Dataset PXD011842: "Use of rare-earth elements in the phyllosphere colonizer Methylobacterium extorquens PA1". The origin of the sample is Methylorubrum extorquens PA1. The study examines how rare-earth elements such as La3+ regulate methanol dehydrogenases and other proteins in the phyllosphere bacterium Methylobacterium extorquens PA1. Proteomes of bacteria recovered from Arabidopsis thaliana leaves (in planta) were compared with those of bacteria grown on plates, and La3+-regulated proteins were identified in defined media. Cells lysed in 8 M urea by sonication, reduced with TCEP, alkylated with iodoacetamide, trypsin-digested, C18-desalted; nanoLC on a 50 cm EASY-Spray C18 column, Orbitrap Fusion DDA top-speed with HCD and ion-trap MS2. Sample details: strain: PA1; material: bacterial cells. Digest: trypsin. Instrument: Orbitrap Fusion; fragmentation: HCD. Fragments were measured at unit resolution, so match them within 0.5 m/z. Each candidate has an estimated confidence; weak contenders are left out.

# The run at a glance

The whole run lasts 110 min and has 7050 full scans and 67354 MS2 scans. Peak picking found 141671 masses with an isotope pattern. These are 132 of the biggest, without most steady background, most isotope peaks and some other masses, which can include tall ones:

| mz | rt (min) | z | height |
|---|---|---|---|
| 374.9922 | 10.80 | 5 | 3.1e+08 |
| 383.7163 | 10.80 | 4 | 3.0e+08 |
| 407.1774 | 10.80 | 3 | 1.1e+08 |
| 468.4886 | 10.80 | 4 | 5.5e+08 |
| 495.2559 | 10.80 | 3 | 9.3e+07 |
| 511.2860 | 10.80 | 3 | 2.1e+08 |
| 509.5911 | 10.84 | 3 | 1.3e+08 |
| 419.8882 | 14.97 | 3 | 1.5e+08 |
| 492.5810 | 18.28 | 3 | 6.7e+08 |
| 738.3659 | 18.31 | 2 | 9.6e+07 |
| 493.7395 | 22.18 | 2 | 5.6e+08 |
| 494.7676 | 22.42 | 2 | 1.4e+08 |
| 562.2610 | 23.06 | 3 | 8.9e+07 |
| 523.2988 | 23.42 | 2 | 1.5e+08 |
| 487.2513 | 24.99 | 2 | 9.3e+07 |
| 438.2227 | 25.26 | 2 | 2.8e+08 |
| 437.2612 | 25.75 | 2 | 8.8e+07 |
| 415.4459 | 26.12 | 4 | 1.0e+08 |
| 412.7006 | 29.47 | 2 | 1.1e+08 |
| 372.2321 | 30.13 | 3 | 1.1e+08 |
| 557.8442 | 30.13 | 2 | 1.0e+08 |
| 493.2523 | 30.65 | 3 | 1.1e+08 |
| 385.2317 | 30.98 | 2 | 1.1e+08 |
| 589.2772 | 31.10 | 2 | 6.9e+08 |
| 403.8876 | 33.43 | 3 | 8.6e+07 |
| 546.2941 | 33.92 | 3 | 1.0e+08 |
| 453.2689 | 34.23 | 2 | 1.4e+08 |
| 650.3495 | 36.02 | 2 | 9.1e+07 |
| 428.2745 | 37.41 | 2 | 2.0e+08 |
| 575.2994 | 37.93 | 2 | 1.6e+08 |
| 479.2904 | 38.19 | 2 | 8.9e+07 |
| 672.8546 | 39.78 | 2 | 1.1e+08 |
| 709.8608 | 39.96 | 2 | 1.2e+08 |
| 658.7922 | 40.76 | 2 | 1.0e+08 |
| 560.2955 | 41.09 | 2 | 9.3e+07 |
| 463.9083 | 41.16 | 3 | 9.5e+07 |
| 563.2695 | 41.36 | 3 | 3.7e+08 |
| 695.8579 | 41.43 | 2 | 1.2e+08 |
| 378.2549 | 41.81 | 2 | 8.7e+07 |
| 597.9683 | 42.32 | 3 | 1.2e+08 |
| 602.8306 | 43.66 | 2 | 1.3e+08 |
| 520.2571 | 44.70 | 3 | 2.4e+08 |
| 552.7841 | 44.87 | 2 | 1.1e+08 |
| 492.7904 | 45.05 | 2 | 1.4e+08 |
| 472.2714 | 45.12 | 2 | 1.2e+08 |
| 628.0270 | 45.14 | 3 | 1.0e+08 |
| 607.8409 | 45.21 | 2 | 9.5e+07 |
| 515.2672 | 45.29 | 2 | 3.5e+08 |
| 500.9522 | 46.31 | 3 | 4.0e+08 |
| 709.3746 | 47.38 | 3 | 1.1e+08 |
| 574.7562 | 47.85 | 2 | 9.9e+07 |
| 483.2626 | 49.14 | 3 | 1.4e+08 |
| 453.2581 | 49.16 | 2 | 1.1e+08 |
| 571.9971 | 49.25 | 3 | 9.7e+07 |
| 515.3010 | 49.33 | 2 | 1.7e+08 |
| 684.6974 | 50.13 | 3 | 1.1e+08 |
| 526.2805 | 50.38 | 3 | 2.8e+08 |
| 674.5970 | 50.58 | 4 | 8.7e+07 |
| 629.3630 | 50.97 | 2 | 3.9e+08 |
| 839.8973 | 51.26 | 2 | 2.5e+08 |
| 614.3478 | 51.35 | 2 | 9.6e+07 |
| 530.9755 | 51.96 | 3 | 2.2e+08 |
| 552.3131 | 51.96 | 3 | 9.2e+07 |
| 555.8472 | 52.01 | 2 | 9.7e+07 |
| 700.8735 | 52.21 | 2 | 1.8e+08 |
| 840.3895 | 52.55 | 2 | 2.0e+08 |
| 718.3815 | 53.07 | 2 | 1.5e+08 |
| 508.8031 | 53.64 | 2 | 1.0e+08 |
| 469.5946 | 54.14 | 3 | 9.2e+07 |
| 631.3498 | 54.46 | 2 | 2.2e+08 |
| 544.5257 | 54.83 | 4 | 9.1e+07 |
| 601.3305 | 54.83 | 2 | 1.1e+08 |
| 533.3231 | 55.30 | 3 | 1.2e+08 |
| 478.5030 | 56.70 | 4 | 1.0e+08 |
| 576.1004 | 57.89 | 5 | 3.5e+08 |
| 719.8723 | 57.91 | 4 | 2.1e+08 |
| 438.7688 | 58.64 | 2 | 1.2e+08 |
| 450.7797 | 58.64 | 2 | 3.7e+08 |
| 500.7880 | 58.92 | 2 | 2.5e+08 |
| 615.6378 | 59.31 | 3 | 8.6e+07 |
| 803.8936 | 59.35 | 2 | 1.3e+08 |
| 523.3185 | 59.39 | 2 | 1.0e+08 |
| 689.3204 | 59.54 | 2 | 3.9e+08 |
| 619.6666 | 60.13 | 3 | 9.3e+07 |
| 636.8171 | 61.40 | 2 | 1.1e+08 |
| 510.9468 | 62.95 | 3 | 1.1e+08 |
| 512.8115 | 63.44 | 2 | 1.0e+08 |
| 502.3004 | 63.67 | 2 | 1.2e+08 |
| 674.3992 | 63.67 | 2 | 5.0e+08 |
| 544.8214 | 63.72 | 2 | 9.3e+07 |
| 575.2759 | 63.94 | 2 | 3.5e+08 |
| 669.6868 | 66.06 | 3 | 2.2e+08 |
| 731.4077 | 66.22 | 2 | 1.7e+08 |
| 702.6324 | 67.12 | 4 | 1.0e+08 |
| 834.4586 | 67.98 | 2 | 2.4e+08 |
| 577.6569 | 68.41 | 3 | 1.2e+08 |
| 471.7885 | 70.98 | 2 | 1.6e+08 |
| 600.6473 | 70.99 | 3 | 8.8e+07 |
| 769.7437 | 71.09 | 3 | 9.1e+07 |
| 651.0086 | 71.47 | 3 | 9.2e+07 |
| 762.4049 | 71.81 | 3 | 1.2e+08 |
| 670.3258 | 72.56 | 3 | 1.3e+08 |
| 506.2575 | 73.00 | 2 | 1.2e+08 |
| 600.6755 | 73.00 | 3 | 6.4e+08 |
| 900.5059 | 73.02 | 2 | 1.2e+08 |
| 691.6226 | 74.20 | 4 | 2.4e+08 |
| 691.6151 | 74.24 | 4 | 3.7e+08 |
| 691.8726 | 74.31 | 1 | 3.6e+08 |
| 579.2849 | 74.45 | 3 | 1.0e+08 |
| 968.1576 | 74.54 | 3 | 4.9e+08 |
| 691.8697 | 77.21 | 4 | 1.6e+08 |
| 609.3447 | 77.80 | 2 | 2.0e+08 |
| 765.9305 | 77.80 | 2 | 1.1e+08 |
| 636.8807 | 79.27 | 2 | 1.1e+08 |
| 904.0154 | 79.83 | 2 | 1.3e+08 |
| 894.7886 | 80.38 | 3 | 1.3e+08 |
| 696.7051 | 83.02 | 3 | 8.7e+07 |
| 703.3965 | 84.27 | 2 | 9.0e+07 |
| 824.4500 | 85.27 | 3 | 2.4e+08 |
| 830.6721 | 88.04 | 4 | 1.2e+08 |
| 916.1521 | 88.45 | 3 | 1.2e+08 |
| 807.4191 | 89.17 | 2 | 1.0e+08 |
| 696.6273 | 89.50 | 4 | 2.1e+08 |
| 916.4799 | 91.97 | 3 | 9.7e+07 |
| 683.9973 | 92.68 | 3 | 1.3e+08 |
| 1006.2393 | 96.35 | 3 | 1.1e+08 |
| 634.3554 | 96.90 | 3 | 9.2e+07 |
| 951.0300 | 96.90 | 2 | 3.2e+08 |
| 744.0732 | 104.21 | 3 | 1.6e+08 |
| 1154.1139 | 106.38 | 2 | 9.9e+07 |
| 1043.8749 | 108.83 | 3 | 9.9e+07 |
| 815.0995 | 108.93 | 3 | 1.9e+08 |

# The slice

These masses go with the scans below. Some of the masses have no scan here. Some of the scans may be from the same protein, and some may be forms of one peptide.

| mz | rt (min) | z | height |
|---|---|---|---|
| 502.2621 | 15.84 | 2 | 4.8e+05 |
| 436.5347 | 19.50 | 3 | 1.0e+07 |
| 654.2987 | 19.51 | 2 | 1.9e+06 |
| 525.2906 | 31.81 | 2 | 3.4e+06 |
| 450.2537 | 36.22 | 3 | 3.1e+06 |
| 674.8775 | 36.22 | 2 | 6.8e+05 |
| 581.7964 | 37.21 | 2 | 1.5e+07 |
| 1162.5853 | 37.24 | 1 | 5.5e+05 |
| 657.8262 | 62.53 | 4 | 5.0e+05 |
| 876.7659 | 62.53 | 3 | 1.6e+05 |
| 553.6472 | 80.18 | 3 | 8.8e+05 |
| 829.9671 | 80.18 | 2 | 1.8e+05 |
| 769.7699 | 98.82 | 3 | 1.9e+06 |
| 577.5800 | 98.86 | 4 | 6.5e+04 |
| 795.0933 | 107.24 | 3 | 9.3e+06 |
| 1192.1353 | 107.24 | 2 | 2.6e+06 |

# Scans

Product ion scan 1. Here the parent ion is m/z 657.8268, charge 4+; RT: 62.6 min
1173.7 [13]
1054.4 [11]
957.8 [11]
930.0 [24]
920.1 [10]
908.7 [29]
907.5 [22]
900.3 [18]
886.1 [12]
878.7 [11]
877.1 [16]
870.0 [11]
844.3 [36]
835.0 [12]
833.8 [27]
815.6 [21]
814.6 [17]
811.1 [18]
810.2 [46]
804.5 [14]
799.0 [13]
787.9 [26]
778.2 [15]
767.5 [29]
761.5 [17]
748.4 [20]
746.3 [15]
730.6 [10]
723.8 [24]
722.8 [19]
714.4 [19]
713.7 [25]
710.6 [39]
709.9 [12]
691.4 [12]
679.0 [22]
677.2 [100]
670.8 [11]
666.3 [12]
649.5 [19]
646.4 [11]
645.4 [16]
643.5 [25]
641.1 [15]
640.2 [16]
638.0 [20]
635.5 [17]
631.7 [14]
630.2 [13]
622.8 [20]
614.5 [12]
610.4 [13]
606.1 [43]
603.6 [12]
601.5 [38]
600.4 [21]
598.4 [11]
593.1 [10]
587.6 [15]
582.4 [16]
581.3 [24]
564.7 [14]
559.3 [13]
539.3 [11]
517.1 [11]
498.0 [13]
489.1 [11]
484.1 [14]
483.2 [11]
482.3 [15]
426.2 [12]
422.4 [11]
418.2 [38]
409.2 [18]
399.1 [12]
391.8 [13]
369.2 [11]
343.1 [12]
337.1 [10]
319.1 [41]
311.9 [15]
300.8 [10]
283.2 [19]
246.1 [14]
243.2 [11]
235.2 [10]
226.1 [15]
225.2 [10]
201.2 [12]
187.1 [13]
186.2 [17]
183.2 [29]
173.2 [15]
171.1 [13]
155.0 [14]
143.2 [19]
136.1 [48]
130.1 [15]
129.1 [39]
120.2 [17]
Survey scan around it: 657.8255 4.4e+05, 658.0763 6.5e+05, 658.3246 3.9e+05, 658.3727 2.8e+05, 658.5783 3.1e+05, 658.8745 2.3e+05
Ion assignments:
319.1  y3 +SGR
418.2  y4 +V
581.3  y5 +Y
1173.7  y10
722.8  y13++ +EAA
844.3  y15++ +IE
677.2  y18+++ +TLK
810.2  y22+++
201.2  b2 +EA
907.5  b17++
369.2  b4-H2O
173.2  a2
120.2  F immonium
136.1  Y immonium
Proposed peptide: EAEGNVTLKIEEAADKDSFYVSGR 99%

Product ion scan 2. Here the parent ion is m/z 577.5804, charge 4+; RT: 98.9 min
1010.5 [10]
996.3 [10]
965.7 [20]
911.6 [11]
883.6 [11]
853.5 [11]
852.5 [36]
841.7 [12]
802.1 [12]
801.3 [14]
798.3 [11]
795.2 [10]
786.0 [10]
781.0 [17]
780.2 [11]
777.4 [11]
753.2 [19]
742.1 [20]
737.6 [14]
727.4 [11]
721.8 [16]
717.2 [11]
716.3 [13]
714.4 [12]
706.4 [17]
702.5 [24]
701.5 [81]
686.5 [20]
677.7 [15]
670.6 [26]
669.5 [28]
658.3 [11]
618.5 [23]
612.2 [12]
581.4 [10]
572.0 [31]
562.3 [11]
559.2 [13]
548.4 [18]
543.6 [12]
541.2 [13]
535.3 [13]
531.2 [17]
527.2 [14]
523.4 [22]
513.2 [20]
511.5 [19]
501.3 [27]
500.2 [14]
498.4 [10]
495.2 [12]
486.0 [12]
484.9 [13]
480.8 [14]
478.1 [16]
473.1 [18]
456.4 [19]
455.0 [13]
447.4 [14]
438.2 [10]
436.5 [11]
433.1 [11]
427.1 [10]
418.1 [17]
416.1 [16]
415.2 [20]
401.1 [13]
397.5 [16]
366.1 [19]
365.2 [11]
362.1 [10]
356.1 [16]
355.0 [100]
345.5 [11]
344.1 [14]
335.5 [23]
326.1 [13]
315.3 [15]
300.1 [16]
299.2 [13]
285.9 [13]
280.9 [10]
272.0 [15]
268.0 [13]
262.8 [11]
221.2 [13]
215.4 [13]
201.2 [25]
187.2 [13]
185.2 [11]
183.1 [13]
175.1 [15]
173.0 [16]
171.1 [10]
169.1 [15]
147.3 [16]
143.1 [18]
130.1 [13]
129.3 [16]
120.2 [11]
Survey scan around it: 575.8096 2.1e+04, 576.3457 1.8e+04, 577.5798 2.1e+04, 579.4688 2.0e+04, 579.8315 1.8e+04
Ion assignments:
147.3  y1 +K
501.3  y5
701.5  y7 +SI
543.6  y11++
786.0  y16++
171.1  b2 +GL
300.1  b3 +E
456.4  b4 +R
852.5  b8
965.7  b9 +I
143.1  a2
702.5  y7 iso1
853.5  b8 iso1
Proposed peptide: GLERAPIDIGEAGDIVSIAGLLK 99%

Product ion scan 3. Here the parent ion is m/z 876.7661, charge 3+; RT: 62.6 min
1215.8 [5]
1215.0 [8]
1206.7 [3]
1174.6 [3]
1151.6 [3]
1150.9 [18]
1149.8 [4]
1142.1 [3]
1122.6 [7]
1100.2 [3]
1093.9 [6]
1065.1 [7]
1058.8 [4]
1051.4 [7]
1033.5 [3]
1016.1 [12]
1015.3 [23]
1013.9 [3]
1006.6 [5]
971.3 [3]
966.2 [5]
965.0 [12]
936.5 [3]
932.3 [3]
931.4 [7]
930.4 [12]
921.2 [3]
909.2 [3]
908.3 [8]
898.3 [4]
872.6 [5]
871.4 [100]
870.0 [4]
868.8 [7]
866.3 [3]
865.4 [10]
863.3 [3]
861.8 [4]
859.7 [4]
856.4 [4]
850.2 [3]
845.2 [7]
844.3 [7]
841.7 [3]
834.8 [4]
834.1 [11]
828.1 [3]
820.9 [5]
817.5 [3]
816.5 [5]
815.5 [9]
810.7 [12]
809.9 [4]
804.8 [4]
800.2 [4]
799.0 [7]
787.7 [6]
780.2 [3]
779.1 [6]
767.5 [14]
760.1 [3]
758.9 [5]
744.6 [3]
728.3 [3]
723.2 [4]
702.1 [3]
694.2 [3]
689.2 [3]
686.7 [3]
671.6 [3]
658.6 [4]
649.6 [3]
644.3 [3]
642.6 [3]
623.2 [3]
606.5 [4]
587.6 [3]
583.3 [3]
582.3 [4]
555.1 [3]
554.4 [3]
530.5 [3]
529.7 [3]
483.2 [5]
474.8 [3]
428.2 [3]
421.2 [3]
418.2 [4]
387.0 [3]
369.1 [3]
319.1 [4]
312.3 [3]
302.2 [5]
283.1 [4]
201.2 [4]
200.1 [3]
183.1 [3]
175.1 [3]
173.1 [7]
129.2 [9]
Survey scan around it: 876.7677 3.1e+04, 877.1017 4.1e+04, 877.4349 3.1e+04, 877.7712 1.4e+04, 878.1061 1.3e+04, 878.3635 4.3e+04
Same neutral mass as scan 1, at another charge and at about the same time. The peaks in common include scan 1's b2, y3 and y4.
Ion assignments:
175.1  y1 +R
319.1  y3 +SG
418.2  y4 +V
815.5  y7 +SFY
930.4  y8 +D
908.3  y16++
965.0  y17++ +L
1015.3  y18++ +T
767.5  y21+++ +GNV
834.1  y23+++ +AE
201.2  b2 +EA
173.1  a2
816.5  y7 iso1
931.4  y8 iso1
Proposed peptide: EAEGNVTLKIEEAADKDSFYVSGR 99%

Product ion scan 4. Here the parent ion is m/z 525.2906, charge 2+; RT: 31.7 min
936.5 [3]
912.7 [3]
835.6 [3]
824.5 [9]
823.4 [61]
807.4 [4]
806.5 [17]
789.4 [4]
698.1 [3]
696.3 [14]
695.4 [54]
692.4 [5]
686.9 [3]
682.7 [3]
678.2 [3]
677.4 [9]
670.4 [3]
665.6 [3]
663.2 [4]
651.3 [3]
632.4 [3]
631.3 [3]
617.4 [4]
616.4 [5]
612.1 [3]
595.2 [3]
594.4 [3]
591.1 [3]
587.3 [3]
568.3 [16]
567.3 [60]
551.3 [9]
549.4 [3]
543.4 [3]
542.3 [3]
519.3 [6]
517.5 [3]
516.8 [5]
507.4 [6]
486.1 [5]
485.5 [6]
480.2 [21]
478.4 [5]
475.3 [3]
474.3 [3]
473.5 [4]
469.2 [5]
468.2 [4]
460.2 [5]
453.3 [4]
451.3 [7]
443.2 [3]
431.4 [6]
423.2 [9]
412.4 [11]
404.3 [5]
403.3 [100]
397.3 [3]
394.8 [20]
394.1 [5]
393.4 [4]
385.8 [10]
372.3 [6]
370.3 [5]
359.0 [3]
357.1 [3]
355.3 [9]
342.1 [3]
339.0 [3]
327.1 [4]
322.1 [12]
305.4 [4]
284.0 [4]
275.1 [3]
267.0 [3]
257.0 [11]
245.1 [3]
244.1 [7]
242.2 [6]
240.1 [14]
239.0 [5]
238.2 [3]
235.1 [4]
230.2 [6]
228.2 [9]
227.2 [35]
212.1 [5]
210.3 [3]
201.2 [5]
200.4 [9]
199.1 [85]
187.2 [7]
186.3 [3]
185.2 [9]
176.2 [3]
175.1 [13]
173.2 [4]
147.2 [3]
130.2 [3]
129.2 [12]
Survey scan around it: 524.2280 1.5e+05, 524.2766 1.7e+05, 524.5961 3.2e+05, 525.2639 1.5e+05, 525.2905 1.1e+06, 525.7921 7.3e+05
Ion assignments:
175.1  y1 +R
322.1  y2 +F
423.2  y3 +T
480.2  y4 +G
567.3  y5 +S
695.4  y6 +Q
823.4  y7 +Q
412.4  y7++
936.5  y8 +L
227.2  b2 +LL
355.3  b3 +Q
677.4  y6-H2O
806.5  y7-NH3
403.3  y7-H2O++
199.1  a2
568.3  y5 iso1
696.3  y6 iso1
807.4  y7-NH3 iso1
824.5  y7 iso1
Proposed peptide: LLQQSGTFR 99%

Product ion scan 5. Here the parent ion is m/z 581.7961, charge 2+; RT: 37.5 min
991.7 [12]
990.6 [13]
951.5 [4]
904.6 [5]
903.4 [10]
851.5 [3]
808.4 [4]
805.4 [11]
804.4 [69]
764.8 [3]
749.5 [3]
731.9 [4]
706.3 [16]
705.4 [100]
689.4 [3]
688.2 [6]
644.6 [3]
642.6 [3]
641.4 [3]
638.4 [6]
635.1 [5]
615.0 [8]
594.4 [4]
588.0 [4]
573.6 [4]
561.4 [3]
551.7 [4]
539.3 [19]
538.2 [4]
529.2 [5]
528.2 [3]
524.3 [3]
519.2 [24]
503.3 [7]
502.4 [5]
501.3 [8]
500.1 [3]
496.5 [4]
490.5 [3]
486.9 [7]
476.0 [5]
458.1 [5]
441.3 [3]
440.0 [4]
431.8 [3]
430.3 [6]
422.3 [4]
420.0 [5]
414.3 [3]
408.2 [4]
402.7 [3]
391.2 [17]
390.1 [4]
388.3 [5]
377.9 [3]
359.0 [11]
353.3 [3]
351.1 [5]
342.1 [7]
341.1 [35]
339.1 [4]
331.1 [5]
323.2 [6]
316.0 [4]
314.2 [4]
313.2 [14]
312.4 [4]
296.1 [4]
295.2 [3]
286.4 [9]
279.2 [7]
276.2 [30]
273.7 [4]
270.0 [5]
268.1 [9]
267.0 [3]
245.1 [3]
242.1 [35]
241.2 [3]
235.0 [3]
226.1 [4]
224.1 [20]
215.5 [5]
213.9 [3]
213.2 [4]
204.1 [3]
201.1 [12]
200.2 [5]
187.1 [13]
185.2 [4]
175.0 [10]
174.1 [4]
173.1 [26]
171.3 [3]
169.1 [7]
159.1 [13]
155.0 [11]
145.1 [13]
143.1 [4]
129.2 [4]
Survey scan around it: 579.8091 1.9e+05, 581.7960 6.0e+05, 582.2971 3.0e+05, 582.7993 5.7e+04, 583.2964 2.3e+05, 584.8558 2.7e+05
Ion assignments:
175.0  y1 +R
276.2  y2 +T
391.2  y3 +D
519.2  y4 +Q
705.4  y5 +W
804.4  y6 +V
903.4  y7 +V
990.6  y8 +S
173.1  b2 +AT
501.3  y4-H2O
155.0  b2-H2O
242.1  b3-H2O
341.1  b4-H2O
145.1  a2
159.1  W immonium
706.3  y5 iso1
805.4  y6 iso1
904.6  y7 iso1
Proposed peptide: ATSVVWQDTR 99%

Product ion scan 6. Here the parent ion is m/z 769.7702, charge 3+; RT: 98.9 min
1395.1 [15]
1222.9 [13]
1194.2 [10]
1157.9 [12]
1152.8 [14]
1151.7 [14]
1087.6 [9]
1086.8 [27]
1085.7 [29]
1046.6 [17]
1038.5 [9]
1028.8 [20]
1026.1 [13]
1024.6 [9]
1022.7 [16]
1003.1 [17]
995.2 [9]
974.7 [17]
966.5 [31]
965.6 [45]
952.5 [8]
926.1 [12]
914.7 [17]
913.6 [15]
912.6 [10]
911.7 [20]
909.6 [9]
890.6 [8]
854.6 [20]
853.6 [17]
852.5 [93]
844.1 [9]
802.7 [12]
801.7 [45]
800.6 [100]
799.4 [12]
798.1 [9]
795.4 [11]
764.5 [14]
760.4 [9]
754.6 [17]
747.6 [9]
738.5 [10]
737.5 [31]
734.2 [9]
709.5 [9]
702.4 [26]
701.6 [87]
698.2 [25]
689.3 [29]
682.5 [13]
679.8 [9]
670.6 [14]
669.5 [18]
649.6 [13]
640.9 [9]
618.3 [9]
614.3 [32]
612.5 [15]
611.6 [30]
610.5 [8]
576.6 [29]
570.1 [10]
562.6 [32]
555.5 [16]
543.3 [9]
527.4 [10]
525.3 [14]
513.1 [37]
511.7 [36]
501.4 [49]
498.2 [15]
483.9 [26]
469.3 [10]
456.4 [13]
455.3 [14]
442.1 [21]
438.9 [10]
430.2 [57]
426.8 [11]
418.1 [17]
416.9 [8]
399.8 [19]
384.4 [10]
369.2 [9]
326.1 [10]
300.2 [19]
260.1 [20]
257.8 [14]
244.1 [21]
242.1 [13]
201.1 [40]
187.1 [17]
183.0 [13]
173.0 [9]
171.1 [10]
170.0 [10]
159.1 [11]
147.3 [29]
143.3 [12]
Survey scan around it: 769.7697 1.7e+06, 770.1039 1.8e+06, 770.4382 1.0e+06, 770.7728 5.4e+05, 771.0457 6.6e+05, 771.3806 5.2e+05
Same neutral mass as scan 2, in a different charge state and at about the same time. Shared peaks include scan 2's b2, b3, b8, b9, y1, y5, y7 and y11++.
Ion assignments:
147.3  y1 +K
260.1  y2 +L
430.2  y4 +GL
501.4  y5 +A
614.3  y6 +I
701.6  y7 +S
800.6  y8 +V
913.6  y9 +I
1028.8  y10 +D
1085.7  y11 +G
543.3  y11++
171.1  b2 +GL
300.2  b3 +E
527.4  b5 +RA
737.5  b7 +PI
369.2  b7++
852.5  b8 +D
426.8  b8++
965.6  b9 +I
1022.7  b10 +G
511.7  b10++
1151.7  b11 +E
576.6  b11++
611.6  b12++ +A
698.2  b14++ +GD
754.6  b15++ +I
1024.6  b21++
702.4  y7 iso1
738.5  b7 iso1
801.7  y8 iso1
853.6  b8 iso1
966.5  b9 iso1
Proposed peptide: GLERAPIDIGEAGDIVSIAGLLK 99%

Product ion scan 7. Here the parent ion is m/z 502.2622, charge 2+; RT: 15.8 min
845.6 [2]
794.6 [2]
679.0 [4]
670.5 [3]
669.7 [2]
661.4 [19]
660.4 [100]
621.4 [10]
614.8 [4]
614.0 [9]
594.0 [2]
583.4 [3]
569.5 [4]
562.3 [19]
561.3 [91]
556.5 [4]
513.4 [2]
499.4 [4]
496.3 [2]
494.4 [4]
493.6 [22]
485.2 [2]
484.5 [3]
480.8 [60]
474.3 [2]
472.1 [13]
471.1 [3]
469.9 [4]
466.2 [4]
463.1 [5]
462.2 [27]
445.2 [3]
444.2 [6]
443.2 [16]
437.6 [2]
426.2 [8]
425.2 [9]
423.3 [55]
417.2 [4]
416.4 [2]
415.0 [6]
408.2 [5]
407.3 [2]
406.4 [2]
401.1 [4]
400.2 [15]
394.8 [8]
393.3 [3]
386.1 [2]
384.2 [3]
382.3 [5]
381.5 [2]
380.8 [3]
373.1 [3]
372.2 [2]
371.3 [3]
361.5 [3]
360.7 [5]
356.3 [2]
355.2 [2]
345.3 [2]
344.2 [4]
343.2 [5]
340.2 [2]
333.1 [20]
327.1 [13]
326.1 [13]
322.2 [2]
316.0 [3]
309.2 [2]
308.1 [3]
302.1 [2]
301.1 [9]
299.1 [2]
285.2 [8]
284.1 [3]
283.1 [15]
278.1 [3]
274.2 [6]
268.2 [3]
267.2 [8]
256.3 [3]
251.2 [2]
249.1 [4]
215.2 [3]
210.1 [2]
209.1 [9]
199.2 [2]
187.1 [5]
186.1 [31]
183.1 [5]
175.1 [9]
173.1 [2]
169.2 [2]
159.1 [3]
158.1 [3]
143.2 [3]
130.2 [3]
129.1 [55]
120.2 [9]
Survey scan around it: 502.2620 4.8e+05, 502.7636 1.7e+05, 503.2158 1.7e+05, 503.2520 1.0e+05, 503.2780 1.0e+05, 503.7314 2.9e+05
Ion assignments:
175.1  y1 +R
333.1  y3 +TG
462.2  y4 +E
561.3  y5 +V
660.4  y6 +V
394.8  y7++ +K
423.3  y8++ +G
443.2  b4
158.1  y1-NH3
215.2  y2-NH3
326.1  b3-H2O
425.2  b4-H2O
493.6  parent-H2O++
463.1  y4 iso1
562.3  y5 iso1
661.4  y6 iso1
Proposed peptide: (carb)-DGKVVETGR 70%

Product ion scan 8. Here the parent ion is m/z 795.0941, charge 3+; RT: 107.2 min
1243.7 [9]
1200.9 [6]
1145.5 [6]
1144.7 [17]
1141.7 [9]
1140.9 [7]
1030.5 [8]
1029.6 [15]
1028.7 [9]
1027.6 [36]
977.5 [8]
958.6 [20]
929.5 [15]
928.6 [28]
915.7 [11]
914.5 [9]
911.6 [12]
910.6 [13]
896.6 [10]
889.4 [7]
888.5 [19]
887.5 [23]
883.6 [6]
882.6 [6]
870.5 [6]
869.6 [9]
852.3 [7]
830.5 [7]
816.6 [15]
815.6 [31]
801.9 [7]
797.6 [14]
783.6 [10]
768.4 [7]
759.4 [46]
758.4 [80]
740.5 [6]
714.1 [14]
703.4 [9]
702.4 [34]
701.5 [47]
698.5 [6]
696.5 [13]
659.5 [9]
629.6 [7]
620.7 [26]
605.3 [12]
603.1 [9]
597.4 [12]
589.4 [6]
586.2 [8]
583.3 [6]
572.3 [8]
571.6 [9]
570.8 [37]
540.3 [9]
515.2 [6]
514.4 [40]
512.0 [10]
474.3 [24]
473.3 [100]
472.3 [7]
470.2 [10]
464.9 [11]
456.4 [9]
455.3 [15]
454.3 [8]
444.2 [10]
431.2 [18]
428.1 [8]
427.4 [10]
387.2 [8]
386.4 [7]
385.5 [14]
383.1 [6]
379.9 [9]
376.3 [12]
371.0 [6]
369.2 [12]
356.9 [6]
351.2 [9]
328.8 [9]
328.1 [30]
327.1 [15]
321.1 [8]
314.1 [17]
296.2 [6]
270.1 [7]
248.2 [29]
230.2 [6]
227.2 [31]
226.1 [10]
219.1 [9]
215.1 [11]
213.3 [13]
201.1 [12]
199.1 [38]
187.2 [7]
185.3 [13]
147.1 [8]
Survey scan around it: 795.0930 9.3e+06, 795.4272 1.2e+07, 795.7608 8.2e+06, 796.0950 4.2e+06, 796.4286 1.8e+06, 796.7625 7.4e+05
Ion assignments:
147.1  y1 +K
248.2  y2 +T
376.3  y3 +Q
473.3  y4 +P
701.5  y6 +PM
351.2  y6++
758.4  y7 +G
379.9  y7++
887.5  y8 +E
958.6  y9 +A
1029.6  y10 +A
1144.7  y11 +D
1243.7  y12 +V
227.2  b2 +IL
314.1  b3 +S
659.5  b6 +MVD
815.6  b8 +GV
928.6  b9 +I
1027.6  b10 +V
514.4  b10++
1140.9  b11 +L
570.8  b11++
620.7  b12++ +V
230.2  y2-H2O
455.3  y4-H2O
869.6  y8-H2O
296.2  b3-H2O
698.5  b7-H2O
797.6  b8-H2O
910.6  b9-H2O
199.1  a2
474.3  y4 iso1
759.4  y7 iso1
816.6  b8 iso1
929.5  b9 iso1
1028.7  b10 iso1
1030.5  y10 iso1
1145.5  y11 iso1
Proposed peptide: ILSMVDGVIVLVDAAEGPMPQTK 99%

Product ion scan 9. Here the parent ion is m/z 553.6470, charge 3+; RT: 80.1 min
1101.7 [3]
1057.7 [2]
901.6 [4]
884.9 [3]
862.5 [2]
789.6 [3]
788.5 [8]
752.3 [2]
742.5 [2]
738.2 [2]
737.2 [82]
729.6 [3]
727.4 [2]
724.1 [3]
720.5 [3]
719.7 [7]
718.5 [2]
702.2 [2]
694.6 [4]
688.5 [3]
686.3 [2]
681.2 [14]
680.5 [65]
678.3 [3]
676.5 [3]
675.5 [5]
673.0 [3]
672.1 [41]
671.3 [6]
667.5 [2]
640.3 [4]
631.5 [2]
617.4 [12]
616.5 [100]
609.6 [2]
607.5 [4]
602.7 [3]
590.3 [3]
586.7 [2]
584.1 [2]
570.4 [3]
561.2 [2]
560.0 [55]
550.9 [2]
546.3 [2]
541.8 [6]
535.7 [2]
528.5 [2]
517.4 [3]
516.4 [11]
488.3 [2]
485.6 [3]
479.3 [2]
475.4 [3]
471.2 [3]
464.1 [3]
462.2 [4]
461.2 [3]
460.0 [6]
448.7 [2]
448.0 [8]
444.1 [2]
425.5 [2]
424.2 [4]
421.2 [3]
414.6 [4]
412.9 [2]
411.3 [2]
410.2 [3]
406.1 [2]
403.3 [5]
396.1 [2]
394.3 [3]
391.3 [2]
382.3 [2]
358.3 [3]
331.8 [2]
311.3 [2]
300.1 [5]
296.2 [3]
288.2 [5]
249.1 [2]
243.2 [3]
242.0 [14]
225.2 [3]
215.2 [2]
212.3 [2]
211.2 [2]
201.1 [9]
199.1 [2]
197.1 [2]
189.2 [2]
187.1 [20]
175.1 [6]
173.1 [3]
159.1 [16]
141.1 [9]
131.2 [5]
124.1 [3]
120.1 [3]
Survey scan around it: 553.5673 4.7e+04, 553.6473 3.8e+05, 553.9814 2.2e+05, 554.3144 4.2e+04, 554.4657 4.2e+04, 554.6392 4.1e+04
Ion assignments:
175.1  y1 +R
462.2  y3 +MR
516.4  y8++
560.0  y9++ +S
616.5  y10++ +L
680.5  y11++ +Q
737.2  y12++ +L
187.1  b2 +GE
300.1  b3 +L
159.1  a2
Proposed peptide: GELQLSILIETMRR 99%

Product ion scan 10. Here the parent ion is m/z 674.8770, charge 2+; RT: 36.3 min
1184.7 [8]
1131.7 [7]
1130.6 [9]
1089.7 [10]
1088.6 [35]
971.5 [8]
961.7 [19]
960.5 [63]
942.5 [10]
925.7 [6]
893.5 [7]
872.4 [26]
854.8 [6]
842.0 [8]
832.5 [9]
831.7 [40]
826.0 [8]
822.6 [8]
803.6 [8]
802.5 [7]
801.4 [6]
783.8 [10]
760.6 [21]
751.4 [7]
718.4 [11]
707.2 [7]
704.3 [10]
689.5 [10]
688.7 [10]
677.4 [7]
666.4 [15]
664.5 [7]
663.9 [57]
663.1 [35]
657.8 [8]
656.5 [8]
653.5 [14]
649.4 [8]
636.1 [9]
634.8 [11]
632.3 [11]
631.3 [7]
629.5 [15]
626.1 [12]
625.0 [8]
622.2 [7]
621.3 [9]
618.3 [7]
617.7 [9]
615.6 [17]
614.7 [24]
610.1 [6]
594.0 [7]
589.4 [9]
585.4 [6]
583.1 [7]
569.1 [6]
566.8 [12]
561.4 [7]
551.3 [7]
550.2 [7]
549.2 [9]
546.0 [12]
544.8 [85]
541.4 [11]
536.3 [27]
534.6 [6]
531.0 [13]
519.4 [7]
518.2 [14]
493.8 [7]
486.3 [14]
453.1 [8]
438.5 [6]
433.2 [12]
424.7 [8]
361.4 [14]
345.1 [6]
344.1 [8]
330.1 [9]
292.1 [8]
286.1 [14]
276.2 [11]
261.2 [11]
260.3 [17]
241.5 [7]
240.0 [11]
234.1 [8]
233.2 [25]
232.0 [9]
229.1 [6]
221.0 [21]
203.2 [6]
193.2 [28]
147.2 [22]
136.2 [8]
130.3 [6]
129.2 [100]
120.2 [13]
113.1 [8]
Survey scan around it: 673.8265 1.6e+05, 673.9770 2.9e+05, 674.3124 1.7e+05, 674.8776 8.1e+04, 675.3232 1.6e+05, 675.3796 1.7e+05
Ion assignments:
147.2  y1 +K
260.3  y2 +L
631.3  y6
760.6  y7 +E
831.7  y8 +A
960.5  y9 +E
1088.6  y10 +K
544.8  y10++
518.2  b4
589.4  b5 +A
718.4  b6 +E
129.2  y1-H2O
942.5  y9-H2O
872.4  b8-NH3
971.5  b9-NH3
1184.7  b11-H2O
233.2  a2
561.4  a5
361.4  y3 or a3
120.2  F immonium
832.5  y8 iso1
961.7  y9 iso1
Proposed peptide: LFKEAEGNVTLK 99%

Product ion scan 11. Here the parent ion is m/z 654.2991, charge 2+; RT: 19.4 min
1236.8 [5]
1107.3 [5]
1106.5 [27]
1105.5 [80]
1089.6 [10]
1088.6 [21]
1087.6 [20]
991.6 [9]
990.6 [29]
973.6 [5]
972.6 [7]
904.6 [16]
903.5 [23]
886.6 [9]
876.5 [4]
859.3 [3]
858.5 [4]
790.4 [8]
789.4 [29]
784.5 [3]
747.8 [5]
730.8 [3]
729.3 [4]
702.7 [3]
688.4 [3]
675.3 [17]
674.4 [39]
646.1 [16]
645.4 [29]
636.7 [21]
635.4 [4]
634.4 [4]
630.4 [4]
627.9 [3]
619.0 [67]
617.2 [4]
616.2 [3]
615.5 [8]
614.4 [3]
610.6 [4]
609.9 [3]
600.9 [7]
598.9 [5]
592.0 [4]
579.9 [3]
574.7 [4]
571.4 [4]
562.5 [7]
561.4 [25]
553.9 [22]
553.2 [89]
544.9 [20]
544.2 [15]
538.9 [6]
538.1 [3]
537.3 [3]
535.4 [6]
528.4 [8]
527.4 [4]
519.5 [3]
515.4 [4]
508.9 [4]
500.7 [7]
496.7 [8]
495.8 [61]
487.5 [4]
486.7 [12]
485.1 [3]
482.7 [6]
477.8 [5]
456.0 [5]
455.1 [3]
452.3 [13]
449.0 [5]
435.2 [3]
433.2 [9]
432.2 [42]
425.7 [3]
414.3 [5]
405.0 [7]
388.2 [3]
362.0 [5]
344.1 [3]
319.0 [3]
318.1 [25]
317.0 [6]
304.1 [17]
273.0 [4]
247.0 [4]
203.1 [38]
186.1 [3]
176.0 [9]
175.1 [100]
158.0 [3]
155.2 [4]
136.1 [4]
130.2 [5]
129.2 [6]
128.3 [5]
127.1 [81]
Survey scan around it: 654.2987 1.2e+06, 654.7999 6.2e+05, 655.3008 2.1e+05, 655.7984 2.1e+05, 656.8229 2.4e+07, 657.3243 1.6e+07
Ion assignments:
304.1  y2 +ER
432.2  y3 +K
561.4  y4 +E
674.4  y5 +L
789.4  y6 +D
903.5  y7 +N
452.3  y7++
990.6  y8 +S
495.8  y8++
1105.5  y9 +D
553.2  y9++
619.0  y10++ +M
203.1  b2 +AM
318.1  b3 +D
634.4  b6 +SND
876.5  b8 +LE
414.3  y3-H2O
486.7  y8-H2O++
1087.6  y9-H2O
1088.6  y9-NH3
616.2  b6-H2O
617.2  b6-NH3
729.3  b7-H2O
175.1  a2 or y1
544.2  y4-NH3 or y9-H2O++
645.4  parent-H2O++
646.1  parent-NH3++
433.2  y3 iso1
562.5  y4 iso1
675.3  y5 iso1
790.4  y6 iso1
904.6  y7 iso1
991.6  y8 iso1
1089.6  y9-NH3 iso1
1106.5  y9 iso1
Proposed peptide: AMDSNDLEKER 99%

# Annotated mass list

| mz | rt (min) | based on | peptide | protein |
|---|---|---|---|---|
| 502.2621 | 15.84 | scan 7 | (carb)-DGKVVETGR (uncertain) | typA, if the peptide is right |
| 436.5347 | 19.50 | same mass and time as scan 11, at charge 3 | AMDSNDLEKER | typA |
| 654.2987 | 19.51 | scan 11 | AMDSNDLEKER | typA |
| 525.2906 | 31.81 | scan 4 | LLQQSGTFR | typA |
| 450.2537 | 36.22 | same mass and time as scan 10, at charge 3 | LFKEAEGNVTLK | typA |
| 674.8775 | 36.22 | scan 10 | LFKEAEGNVTLK | typA |
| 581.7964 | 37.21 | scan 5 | ATSVVWQDTR | typA |
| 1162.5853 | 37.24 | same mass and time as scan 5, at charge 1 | ATSVVWQDTR | typA |
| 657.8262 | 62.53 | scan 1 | EAEGNVTLKIEEAADKDSFYVSGR | typA |
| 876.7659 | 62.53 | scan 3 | EAEGNVTLKIEEAADKDSFYVSGR | typA |
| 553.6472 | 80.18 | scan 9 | GELQLSILIETMRR | typA |
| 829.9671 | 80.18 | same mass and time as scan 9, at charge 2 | GELQLSILIETMRR | typA |
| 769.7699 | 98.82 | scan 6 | GLERAPIDIGEAGDIVSIAGLLK | typA |
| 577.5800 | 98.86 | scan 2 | GLERAPIDIGEAGDIVSIAGLLK | typA |
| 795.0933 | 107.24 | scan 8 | ILSMVDGVIVLVDAAEGPMPQTK | typA |
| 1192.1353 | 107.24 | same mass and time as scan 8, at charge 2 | ILSMVDGVIVLVDAAEGPMPQTK | typA |

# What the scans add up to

- Scans 1, 2, 3, 4, 5, 6, 8, 9, 10 and 11: 8 peptides of Large ribosomal subunit assembly factor BipA (typA, A0A1S1P7R4, Methylorubrum extorquens). These scans cover residues 23-31, 40-50, 58-67, 86-108, 258-280 and 334-374 of its 608 residues. Scan 7 may belong here too.